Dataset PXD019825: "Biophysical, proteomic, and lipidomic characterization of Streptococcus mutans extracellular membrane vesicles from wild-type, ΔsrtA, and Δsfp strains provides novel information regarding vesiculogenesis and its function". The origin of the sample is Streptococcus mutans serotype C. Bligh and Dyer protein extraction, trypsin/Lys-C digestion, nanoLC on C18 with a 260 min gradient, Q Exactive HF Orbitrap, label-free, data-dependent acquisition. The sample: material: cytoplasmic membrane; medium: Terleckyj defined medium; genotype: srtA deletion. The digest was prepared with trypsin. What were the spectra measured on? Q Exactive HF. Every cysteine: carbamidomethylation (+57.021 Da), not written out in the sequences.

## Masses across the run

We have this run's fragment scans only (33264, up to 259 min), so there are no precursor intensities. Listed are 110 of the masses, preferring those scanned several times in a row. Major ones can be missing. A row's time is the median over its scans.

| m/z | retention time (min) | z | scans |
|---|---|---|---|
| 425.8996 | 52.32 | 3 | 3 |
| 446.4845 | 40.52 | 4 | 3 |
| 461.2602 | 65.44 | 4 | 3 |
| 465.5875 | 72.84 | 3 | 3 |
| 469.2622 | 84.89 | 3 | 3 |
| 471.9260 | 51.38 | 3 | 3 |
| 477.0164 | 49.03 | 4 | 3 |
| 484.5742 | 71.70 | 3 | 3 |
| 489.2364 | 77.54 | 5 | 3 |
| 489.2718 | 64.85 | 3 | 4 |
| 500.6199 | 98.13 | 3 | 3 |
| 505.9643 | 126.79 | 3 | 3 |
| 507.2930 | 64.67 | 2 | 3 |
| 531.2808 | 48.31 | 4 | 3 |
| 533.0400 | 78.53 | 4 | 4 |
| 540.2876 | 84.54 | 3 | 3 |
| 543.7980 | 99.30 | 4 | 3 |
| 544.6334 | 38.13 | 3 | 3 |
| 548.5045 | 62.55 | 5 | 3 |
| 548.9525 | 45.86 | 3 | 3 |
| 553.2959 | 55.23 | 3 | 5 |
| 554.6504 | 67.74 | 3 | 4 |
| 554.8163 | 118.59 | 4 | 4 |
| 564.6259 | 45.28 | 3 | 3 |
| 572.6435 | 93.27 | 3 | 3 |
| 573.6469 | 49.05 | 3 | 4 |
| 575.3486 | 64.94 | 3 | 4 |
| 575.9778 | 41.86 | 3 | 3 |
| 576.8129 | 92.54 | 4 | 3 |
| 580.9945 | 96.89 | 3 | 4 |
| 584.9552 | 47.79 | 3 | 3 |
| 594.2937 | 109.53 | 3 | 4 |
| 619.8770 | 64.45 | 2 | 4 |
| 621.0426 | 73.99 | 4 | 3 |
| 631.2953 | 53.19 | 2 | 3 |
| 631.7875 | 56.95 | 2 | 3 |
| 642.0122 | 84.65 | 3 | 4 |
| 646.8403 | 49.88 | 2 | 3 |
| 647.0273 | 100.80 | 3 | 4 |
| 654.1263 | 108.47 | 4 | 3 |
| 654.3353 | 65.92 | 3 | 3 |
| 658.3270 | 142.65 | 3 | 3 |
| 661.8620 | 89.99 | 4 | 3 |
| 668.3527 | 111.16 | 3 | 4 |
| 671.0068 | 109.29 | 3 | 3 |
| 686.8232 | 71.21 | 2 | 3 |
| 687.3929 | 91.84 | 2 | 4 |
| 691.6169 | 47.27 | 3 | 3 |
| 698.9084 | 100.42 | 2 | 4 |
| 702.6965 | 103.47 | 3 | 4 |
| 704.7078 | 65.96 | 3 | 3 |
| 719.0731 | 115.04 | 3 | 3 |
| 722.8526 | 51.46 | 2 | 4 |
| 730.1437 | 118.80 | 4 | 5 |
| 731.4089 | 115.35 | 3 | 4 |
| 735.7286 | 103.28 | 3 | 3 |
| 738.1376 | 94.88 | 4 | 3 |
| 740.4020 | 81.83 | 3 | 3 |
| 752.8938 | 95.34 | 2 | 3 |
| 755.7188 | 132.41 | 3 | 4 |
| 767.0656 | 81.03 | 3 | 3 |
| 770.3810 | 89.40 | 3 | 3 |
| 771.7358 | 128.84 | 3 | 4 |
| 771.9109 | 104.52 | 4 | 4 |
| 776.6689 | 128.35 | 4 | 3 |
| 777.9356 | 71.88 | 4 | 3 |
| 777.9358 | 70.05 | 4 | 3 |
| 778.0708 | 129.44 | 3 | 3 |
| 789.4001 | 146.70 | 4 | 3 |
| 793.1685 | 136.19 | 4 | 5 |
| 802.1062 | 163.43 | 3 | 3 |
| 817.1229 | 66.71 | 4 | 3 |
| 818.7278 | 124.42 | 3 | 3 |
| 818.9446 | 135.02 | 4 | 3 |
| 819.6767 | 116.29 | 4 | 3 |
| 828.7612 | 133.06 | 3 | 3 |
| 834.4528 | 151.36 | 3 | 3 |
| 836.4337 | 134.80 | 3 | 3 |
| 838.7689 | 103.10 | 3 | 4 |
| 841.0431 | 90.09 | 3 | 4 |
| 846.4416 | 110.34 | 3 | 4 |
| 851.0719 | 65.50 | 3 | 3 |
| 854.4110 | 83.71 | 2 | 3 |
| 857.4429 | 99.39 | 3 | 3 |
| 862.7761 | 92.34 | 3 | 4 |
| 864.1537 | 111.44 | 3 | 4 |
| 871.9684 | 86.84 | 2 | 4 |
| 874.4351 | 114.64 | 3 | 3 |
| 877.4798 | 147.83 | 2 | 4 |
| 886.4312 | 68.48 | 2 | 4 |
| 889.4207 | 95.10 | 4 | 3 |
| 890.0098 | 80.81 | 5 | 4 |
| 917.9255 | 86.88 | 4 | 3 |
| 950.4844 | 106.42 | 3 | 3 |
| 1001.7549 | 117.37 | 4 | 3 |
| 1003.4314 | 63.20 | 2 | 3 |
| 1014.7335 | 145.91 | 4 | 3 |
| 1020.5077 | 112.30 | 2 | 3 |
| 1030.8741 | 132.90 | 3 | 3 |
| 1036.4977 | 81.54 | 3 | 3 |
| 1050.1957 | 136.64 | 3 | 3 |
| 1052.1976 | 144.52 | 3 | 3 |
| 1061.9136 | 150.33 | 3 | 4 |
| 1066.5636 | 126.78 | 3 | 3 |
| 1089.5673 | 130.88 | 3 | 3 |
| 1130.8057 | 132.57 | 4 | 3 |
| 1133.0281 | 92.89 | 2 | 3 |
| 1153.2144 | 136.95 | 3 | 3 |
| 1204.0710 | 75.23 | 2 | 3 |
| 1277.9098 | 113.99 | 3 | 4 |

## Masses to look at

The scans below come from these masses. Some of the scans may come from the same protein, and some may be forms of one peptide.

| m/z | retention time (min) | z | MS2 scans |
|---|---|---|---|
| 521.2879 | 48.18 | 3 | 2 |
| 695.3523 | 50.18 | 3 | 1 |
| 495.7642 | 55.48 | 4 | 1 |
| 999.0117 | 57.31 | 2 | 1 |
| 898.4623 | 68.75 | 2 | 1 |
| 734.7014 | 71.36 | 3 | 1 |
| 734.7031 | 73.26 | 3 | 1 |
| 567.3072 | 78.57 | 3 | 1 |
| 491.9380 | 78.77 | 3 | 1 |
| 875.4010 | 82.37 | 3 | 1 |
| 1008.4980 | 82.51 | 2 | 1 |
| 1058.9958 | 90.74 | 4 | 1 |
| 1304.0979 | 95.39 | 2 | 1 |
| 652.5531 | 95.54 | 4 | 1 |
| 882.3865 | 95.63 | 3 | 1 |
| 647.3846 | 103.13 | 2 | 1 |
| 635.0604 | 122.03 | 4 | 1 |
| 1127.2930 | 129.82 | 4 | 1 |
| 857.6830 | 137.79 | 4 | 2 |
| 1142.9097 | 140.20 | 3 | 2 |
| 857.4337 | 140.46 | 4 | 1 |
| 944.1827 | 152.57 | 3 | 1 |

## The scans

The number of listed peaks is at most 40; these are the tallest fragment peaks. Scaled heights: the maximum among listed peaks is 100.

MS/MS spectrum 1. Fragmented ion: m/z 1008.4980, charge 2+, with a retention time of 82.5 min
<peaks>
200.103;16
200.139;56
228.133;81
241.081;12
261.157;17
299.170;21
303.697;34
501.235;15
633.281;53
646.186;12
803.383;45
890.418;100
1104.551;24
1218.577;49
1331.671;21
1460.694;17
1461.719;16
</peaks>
ID: NLAQEELNTLSGINEENK [99%]
Source protein: DUF1002 domain-containing protein (A0A0E4BYQ9)
Ions assigned: 890.42: y8; 228.13: b2; 200.14: a2; 633.28: y5; 1218.58: y11; 803.38: y7; 1104.55: y10; 1331.67: y12; 299.17: b3; 261.16: y2; 1460.69: y13; 200.10: int AQ; 501.24: y4-18

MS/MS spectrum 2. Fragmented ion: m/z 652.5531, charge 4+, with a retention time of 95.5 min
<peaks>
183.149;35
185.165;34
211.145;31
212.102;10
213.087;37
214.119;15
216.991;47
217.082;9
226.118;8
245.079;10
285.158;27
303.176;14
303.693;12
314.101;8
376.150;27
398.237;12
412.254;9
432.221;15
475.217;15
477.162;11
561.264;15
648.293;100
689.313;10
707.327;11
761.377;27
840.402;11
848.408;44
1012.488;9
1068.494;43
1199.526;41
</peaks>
ID: VIDESYVQPDYVMGYSLSEEQR [90%]
Source protein: DUF1002 domain-containing protein (A0A0E4BYQ9)
Ions assigned: 648.29: y5; 848.41: y7; 1068.49: y9; 1199.53: y10; 213.09: int PD; 185.17: a2; 761.38: y6; 376.15: int PDY; 561.26: y4; 432.22: y3; 475.22: int PDYV; 303.18: y2; 707.33: b6; 689.31: b6-18; 245.08: int DE; 217.08: int ES; 226.12: int QP

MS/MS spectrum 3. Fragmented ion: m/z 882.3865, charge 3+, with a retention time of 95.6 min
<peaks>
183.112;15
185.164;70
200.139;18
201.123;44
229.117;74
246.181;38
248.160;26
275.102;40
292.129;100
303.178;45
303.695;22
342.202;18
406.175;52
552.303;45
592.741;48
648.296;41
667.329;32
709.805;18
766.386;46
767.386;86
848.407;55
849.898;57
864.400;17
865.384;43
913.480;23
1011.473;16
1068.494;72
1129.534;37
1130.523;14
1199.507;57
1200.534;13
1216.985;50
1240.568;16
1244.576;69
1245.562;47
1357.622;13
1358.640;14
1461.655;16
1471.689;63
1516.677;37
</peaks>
ID: VIDESYVQPDYVMGYSLSEEQR with a potassium ion in place of a proton (+37.956 Da); the site is not settled [40%]
Source protein: DUF1002 domain-containing protein (A0A0E4BYQ9), if the peptide is right
Ions assigned: 1068.49: y9; 185.16: a2; 848.41: y7; 1216.99: y20^2; 303.18: y2; 648.30: y5; 1461.66: y12; 1011.47: y8

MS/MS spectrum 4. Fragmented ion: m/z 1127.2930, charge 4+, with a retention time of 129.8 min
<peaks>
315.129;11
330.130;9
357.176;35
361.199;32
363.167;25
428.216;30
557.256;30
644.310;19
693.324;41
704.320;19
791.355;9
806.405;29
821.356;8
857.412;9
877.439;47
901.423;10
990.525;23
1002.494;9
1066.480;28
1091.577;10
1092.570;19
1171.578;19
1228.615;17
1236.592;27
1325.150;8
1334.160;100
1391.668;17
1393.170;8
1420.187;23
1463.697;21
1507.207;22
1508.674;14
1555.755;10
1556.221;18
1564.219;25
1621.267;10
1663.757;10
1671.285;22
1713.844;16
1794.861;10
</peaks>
ID: no confident match

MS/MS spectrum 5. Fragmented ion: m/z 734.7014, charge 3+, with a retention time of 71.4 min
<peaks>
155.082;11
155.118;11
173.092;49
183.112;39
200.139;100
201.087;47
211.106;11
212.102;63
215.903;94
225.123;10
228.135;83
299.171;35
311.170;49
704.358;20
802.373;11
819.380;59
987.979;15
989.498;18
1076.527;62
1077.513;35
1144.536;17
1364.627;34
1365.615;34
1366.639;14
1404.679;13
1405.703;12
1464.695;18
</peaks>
Compared with scan 1, this peptide measures about 186.10 Da heavier. Recurring here: that scan's b2 and b3. Moved by the same mass: scan 1's y5 to 819.38 (y7 here), y7 to 989.50 (y9 here), y8 to 1076.53 (y10 here), y11 to 1404.68 (y13 here).
ID: NLAQEELNTLSGIN[Deamidated]EENKGK [85%]
Source protein: DUF1002 domain-containing protein (A0A0E4BYQ9)
Ions assigned: 200.14: a2; 228.14: b2; 1076.53: y10; 819.38: y7; 299.17: b3; 704.36: y6; 989.50: y9; 987.98: y18^2; 1404.68: y13; 802.37: y7-17; 211.11: b2-17

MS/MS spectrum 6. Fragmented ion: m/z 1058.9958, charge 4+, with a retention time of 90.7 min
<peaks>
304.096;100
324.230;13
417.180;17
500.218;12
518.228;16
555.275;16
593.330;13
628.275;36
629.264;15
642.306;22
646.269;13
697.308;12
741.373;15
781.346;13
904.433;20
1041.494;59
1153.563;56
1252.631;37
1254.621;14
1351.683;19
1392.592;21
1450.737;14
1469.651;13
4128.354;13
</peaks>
ID: not identified
Seems to contain ions of: DMGLTQPILGPDGFNDEKYVEGAGAANTNNVHYVSGYSTK (4+, m/z 1058.25): 304.10: b3; 417.18: b4; 518.23: b5; 555.28: y5; 642.31: y6; 741.37: y7; 1041.49: y9

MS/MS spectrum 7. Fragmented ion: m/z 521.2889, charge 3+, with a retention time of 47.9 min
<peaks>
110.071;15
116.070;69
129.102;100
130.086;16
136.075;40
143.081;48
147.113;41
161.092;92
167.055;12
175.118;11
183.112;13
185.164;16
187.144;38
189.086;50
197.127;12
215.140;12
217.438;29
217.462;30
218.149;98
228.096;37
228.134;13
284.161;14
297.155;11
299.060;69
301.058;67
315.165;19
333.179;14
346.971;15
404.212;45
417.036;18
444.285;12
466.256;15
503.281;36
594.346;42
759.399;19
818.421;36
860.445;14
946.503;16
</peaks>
ID: STLNSLKDSIVAN[Deamidated]AK [98%]
Source protein: DUF1002 domain-containing protein (A0A0E4BYQ9)
Ions assigned: 129.10: y1-18; 218.15: y2; 161.09: a2; 189.09: b2; 404.21: y4; 147.11: y1; 818.42: y8; 503.28: y5; 315.17: y3-18; 130.09: y1-17; 284.16: b3-18; 333.18: y3

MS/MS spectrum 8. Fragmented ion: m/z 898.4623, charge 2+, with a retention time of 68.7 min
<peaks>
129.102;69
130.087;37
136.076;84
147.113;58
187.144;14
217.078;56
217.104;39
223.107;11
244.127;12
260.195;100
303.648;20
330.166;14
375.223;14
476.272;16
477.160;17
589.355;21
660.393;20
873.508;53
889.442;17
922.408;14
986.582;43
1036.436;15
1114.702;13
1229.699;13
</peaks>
ID: ESYDADKLNVALTDIK with an M+1 precursor [99%]
Source protein: DUF1002 domain-containing protein (A0A0E4BYQ9)
Ions assigned: 260.20: y2; 136.08: immonium Y; 129.10: y1-18; 147.11: y1; 217.08: b2; 873.51: y8; 986.58: y9; 130.09: y1-17; 589.36: y5; 660.39: y6; 477.16: b4-18; 889.44: precursor-17^2; 476.27: y4; 922.41: b8; 375.22: y3; 330.17: int LTD; 1229.70: y11; 1114.70: y10; 244.13: int DK

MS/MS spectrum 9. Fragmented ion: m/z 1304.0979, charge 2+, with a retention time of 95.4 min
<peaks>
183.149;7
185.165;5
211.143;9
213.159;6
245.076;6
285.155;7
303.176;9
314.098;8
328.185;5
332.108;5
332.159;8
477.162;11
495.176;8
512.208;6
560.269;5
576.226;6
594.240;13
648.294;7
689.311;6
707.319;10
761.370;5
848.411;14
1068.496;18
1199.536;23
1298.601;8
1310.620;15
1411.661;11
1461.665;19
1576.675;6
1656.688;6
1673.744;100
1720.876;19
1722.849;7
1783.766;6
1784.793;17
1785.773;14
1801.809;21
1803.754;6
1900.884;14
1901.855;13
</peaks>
The same neutral mass as scan 2, in a different charge state and at about the same time. The peaks in common include that scan's b6, y2, y5, y6, y7, y9 and y10.
ID: VIDESYVQPDYVMGYSLSEEQR [99%]
Source protein: DUF1002 domain-containing protein (A0A0E4BYQ9)
Ions assigned: 1673.74: y14; 1199.54: y10; 1801.81: y15; 1461.67: y12; 1068.50: y9; 1784.79: y15-17; 848.41: y7; 1900.88: y16; 707.32: b6; 303.18: y2; 1298.60: y11; 314.10: int DES-18; 648.29: y5; 689.31: b6-18; 245.08: int DE; 1783.77: y15-18; 213.16: b2; 1576.68: y13; 332.11: int DES; 185.17: a2; 761.37: y6; 328.19: b3

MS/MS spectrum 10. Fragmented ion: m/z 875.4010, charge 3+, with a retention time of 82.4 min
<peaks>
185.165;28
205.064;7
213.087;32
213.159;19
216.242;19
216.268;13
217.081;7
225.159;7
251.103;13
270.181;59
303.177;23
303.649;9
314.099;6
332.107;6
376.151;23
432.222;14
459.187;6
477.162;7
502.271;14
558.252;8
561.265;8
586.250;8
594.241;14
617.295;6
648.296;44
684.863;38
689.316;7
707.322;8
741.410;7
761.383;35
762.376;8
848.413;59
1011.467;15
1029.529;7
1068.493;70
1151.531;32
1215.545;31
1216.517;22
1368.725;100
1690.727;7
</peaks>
ID: VIDESYVQPDYVM[Oxidation]GYSLSEEQR with an M+1 precursor [98%]
Source protein: DUF1002 domain-containing protein (A0A0E4BYQ9)
Ions assigned: 1068.49: y9; 848.41: y7; 648.30: y5; 761.38: y6; 213.09: int PD; 1151.53: y10-64; 1215.55: y10; 185.17: a2; 376.15: int PDY; 303.18: y2; 213.16: b2; 1011.47: y8; 432.22: y3; 251.10: int SY; 707.32: b6; 561.27: y4; 689.32: b6-18; 205.06: int M[Oxidation]G; 217.08: int ES; 314.10: int DES-18; 332.11: int DES

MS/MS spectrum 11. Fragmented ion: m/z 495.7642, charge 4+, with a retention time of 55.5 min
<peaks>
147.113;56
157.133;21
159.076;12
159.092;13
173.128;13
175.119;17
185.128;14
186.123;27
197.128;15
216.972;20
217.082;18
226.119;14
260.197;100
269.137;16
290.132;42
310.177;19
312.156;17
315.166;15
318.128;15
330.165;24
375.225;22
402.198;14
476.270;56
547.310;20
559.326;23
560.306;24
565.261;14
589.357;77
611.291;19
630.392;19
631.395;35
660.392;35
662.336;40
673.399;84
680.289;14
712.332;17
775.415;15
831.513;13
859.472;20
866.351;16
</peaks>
ID: GKESYDADKLNVALTDIK [99%]
Source protein: DUF1002 domain-containing protein (A0A0E4BYQ9)
Ions assigned: 260.20: y2; 589.36: y5; 147.11: y1; 476.27: y4; 660.39: y6; 186.12: b2; 330.17: int LTD; 375.23: y3; 157.13: int AL-28; 611.29: b11^2; 217.08: int ES; 312.16: int LTD-18; 866.35: b8; 315.17: b3; 402.20: b4; 185.13: int AL; 680.29: b6; 565.26: b5

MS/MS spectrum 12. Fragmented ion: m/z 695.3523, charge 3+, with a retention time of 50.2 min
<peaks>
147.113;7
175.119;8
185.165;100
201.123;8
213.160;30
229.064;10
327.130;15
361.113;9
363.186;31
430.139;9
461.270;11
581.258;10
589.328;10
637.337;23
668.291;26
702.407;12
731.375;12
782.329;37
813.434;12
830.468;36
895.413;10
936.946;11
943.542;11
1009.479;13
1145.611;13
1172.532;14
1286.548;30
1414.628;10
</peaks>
ID: IVENTLKNYNLNSSMTDK [99%]
Source protein: DUF1002 domain-containing protein (A0A0E4BYQ9)
Ions assigned: 185.17: a2; 782.33: y7; 363.19: y3; 1286.55: y11; 213.16: b2; 668.29: y6; 1172.53: y10; 1009.48: y9; 895.41: y8; 581.26: y5; 147.11: y1
Further peaks fit a co-eluting peptide: MNDSIQIQINSK (2+, m/z 695.85): 461.27: y4; 589.33: y5; 830.47: y7; 1145.61: y10

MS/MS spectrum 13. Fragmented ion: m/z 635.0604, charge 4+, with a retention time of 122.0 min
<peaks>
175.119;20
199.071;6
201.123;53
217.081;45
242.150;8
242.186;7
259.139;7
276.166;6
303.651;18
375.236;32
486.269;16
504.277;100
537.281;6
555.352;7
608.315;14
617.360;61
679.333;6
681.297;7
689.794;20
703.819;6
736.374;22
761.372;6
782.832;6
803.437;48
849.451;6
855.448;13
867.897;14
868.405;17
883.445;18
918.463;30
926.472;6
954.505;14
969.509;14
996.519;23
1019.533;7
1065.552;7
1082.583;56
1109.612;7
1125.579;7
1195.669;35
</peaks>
ID: no confident match

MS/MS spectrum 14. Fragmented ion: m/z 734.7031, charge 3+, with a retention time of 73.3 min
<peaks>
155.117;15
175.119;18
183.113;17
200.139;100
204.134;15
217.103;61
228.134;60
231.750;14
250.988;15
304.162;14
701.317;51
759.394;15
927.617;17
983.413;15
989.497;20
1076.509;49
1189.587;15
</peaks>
ID: NLAQEELNTLSGINEEN[Deamidated]KGK [40%]; else NLAQEELNTLSGIN[Deamidated]EENKGK [40%]
Localization is not certain.
Source protein: DUF1002 domain-containing protein (A0A0E4BYQ9)
Ions assigned (first sequence): 200.14: a2; 228.13: b2; 1076.51: y10; 989.50: y9; 1189.59: y11; 204.13: y2; 759.39: y14^2

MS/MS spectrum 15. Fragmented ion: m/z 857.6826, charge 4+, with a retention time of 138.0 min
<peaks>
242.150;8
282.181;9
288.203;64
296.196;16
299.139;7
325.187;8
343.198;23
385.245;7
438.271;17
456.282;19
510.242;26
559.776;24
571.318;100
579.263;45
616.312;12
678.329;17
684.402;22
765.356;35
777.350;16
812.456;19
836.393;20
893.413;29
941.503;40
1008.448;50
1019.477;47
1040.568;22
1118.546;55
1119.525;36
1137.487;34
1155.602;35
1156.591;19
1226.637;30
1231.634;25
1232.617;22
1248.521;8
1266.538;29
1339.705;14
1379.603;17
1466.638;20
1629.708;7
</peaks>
ID: ITVAAPIAVTGESALAGIYYSLEEN[Deamidated]GASVSEESK [90%]
Source protein: DUF1002 domain-containing protein (A0A0E4BYQ9)
Ions assigned: 1008.45: y10; 579.26: y5; 765.36: y7; 1137.49: y11; 1266.54: y12; 893.41: y9; 343.20: int TVAA; 836.39: y8; 1466.64: y14; 456.28: b5; 1379.60: y13; 438.27: b5-18; 678.33: y6; 296.20: b3-18; 282.18: int API; 1248.52: y12-18; 242.15: int VAA; 1629.71: y15; 385.25: b4

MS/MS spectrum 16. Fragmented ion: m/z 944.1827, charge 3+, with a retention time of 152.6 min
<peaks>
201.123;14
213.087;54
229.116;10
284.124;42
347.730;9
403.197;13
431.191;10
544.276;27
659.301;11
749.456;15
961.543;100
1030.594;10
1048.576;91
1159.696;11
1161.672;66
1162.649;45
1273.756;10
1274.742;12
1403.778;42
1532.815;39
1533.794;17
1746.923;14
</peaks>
ID: LDPDAFISILNVEEIISPDFIVSKR [90%]
Source protein: YitT family protein (IGS65_007270, A0AAX1K177)
Ions assigned: 961.54: y8; 1048.58: y9; 1161.67: y10; 213.09: int DP; 284.12: int PDA; 1403.78: y12; 1532.82: y13; 544.28: int PDAFI; 749.46: y6; 201.12: a2; 1274.74: y11; 659.30: b6; 229.12: b2; 431.19: int PDAF

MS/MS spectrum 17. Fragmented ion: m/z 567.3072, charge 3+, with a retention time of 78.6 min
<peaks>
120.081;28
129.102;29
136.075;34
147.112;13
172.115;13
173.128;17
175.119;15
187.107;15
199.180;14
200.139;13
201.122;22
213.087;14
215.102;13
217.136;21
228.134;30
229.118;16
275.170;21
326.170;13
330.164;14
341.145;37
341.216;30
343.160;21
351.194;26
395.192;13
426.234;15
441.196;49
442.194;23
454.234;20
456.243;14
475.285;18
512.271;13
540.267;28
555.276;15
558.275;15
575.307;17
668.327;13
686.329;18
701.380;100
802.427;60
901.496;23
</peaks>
ID: ETLDVQIVTPENITK [99%]
Source protein: DUF1002 domain-containing protein (A0A0E4BYQ9)
Ions assigned: 701.38: y6; 802.43: y7; 441.20: b4-18; 341.15: int PEN; 228.13: int VQ; 341.22: int VQI; 129.10: y1-18; 540.27: b5-18; 351.19: y6^2; 901.50: y8; 442.19: int TPEN; 201.12: int VT; 343.16: int DVQ; 686.33: b6; 475.29: y4; 173.13: int VT-28; 229.12: int LD; 555.28: int PENIT; 187.11: int DV-28; 558.28: b5; 213.09: b2-18; 330.16: int TLD; 456.24: int LDVQ; 215.10: int DV; 326.17: b3-18; 147.11: y1; 200.14: int VQ-28; 668.33: b6-18

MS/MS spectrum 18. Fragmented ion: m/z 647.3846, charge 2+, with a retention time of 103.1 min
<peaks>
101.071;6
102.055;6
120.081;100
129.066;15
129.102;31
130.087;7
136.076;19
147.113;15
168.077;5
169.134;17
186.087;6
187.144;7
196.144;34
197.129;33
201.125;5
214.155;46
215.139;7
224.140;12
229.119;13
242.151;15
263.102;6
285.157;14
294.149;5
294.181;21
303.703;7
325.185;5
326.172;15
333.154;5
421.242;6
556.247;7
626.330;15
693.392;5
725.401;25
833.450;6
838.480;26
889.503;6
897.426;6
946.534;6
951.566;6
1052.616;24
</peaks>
ID: QITLIVNFAFK [99%]
Source protein: DUF1002 domain-containing protein (A0A0E4BYQ9)
Ions assigned: 120.08: immonium F; 214.16: a2; 197.13: int IT-18; 129.10: y1-18; 838.48: y7; 725.40: y6; 1052.62: y9; 294.18: y2; 242.15: b2; 147.11: y1; 626.33: y5; 326.17: b3-17; 224.14: b2-18; 215.14: int IT; 187.14: int IT-28; 130.09: y1-17; 101.07: a1; 951.57: y8; 325.19: b3-18; 333.15: int NFA

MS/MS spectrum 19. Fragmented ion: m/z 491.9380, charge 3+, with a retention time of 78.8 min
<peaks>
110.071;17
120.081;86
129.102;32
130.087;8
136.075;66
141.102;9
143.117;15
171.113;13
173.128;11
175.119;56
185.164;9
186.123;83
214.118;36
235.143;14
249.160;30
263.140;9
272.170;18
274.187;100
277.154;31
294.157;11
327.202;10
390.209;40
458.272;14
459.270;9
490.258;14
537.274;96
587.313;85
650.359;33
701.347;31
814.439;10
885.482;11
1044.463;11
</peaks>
ID: NVLYVALNPTDVR [99%]
Source protein: YitT family protein (IGS65_007270, A0AAX1K177)
Ions assigned: 274.19: y2; 587.31: y5; 186.12: a2; 136.08: immonium Y; 175.12: y1; 214.12: b2; 701.35: y6; 277.15: int LY; 249.16: int LY-28; 143.12: int VA-28; 235.14: int YV-28; 490.26: b4; 171.11: int VA; 885.48: y8; 294.16: y5^2; 327.20: b3; 814.44: y7; 263.14: int YV

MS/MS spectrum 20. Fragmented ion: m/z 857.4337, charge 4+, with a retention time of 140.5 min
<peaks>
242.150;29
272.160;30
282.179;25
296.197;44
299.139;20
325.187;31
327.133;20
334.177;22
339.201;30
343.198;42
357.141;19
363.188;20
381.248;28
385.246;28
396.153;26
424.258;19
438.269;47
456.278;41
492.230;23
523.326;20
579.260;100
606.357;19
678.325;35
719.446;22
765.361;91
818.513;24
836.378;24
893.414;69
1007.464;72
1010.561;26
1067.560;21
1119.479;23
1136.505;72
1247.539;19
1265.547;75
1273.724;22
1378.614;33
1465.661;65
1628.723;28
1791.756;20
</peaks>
Compared with scan 15, this peptide measures about 1.00 Da lighter. The peaks in common include scan 15's b4, b5, y5, y6, y7 and y9. Moved by the same mass: scan 15's y10 to 1007.46, y11 to 1136.51, y12 to 1265.55, y13 to 1378.61, y14 to 1465.66.
ID: ITVAAPIAVTGESALAGIYYSLEENGASVSEESK [90%]
Source protein: DUF1002 domain-containing protein (A0A0E4BYQ9)
Ions assigned: 579.26: y5; 765.36: y7; 1265.55: y12; 1007.46: y10; 1136.51: y11; 893.41: y9; 1465.66: y14; 438.27: b5-18; 296.20: b3-18; 343.20: int TVAA; 456.28: b5; 678.33: y6; 1378.61: y13; 272.16: int TVA; 339.20: int VAAP; 242.15: int VAA; 381.25: int PIAV; 385.25: b4; 1628.72: y15; 282.18: int API; 818.51: b9-18; 1119.48: y11-17; 492.23: y4; 719.45: b8-18; 334.18: int GIY; 327.13: int YY; 299.14: int YY-28; 1791.76: y16; 363.19: y3; 1247.54: y12-18

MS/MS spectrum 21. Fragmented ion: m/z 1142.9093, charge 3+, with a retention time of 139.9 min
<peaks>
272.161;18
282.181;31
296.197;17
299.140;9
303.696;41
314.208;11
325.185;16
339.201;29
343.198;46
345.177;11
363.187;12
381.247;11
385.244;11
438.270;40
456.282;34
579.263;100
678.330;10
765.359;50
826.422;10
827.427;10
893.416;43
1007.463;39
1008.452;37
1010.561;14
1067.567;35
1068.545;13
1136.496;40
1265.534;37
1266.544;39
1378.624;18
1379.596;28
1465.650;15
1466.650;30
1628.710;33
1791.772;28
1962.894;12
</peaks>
Same neutral mass as scan 20, in a different charge state. The peaks in common include scan 20's y9, y10, y11, y12, y13, y14, y15 and y16.
ID: ITVAAPIAVTGESALAGIYYSLEENGASVSEESK [90%]
Source protein: DUF1002 domain-containing protein (A0A0E4BYQ9)
Ions assigned: 579.26: y5; 765.36: y7; 343.20: int TVAA; 893.42: y9; 1136.50: y11; 438.27: b5-18; 1007.46: y10; 1266.54: y12 isotope; 1265.53: y12; 1008.45: y19-17^2; 456.28: b5; 1628.71: y15; 282.18: int API; 339.20: int VAAP; 1791.77: y16; 272.16: int TVA; 1378.62: y13; 296.20: b3-18; 1465.65: y14; 363.19: y3; 314.21: b3; 381.25: int PIAV; 345.18: y3-18; 385.24: b4; 678.33: y6

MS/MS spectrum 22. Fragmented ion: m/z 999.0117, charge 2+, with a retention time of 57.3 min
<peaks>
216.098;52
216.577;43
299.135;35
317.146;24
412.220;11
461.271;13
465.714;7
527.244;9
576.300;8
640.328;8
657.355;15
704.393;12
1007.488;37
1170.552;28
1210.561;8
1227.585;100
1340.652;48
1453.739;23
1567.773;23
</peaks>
ID: SQTLNLLGYSTDKDTNVK [99%]
Source protein: a variant or close relative of DUF1002 domain-containing protein (A0A0E4BYQ9)
Ions assigned: 1227.59: y11; 216.10: b2; 1340.65: y12; 1007.49: y9; 299.14: b3-18; 1170.55: y10; 317.15: b3; 1453.74: y13; 1567.77: y14; 657.36: b6; 461.27: y4; 704.39: y6; 412.22: b4-18; 527.24: b5-17; 1210.56: y11-17; 640.33: b6-17; 576.30: y5

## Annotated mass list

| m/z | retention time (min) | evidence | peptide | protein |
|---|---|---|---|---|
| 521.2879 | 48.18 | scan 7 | STLNSLKDSIVAN[Deamidated]AK | DUF1002 domain-containing protein (A0A0E4BYQ9) |
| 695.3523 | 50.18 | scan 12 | IVENTLKNYNLNSSMTDK | DUF1002 domain-containing protein (A0A0E4BYQ9) |
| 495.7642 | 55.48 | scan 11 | GKESYDADKLNVALTDIK | DUF1002 domain-containing protein (A0A0E4BYQ9) |
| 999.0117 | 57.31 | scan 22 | SQTLNLLGYSTDKDTNVK | a variant or close relative of DUF1002 domain-containing protein (A0A0E4BYQ9) |
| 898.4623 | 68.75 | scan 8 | ESYDADKLNVALTDIK with an M+1 precursor | DUF1002 domain-containing protein (A0A0E4BYQ9) |
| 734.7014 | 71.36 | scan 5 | NLAQEELNTLSGIN[Deamidated]EENKGK | DUF1002 domain-containing protein (A0A0E4BYQ9) |
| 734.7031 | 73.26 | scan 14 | NLAQEELNTLSGINEEN[Deamidated]KGK (site uncertain) | DUF1002 domain-containing protein (A0A0E4BYQ9) |
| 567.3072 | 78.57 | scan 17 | ETLDVQIVTPENITK | DUF1002 domain-containing protein (A0A0E4BYQ9) |
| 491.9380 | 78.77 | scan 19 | NVLYVALNPTDVR | YitT family protein (A0AAX1K177) |
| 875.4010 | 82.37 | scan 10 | VIDESYVQPDYVM[Oxidation]GYSLSEEQR with an M+1 precursor | DUF1002 domain-containing protein (A0A0E4BYQ9) |
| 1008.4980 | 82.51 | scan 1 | NLAQEELNTLSGINEENK | DUF1002 domain-containing protein (A0A0E4BYQ9) |
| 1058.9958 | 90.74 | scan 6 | unknown | - |
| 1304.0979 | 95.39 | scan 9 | VIDESYVQPDYVMGYSLSEEQR | DUF1002 domain-containing protein (A0A0E4BYQ9) |
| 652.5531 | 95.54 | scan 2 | VIDESYVQPDYVMGYSLSEEQR | DUF1002 domain-containing protein (A0A0E4BYQ9) |
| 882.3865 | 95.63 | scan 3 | VIDESYVQPDYVMGYSLSEEQR with a potassium ion in place of a proton (+37.956 Da); the site is not settled (only a guess) | DUF1002 domain-containing protein (A0A0E4BYQ9), if the peptide is right |
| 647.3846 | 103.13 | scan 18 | QITLIVNFAFK | DUF1002 domain-containing protein (A0A0E4BYQ9) |
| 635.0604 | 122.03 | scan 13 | unknown | - |
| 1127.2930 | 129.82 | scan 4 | unknown | - |
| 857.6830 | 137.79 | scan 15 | ITVAAPIAVTGESALAGIYYSLEEN[Deamidated]GASVSEESK | DUF1002 domain-containing protein (A0A0E4BYQ9) |
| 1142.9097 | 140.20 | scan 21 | ITVAAPIAVTGESALAGIYYSLEENGASVSEESK | DUF1002 domain-containing protein (A0A0E4BYQ9) |
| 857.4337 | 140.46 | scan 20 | ITVAAPIAVTGESALAGIYYSLEENGASVSEESK | DUF1002 domain-containing protein (A0A0E4BYQ9) |
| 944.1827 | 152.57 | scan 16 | LDPDAFISILNVEEIISPDFIVSKR | YitT family protein (A0AAX1K177) |

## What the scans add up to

- Scans 1, 2, 5, 7, 8, 9, 10, 11, 12, 14, 15, 17, 18, 20, 21 and 22: 11 peptides of DUF1002 domain-containing protein (A0A0E4BYQ9) or of its close relatives. Scan 3 may belong here too.
- Scans 16 and 19: 2 peptides of YitT family protein (IGS65_007270, A0AAX1K177). These scans cover residues 240-252 and 261-285 of its 292 residues.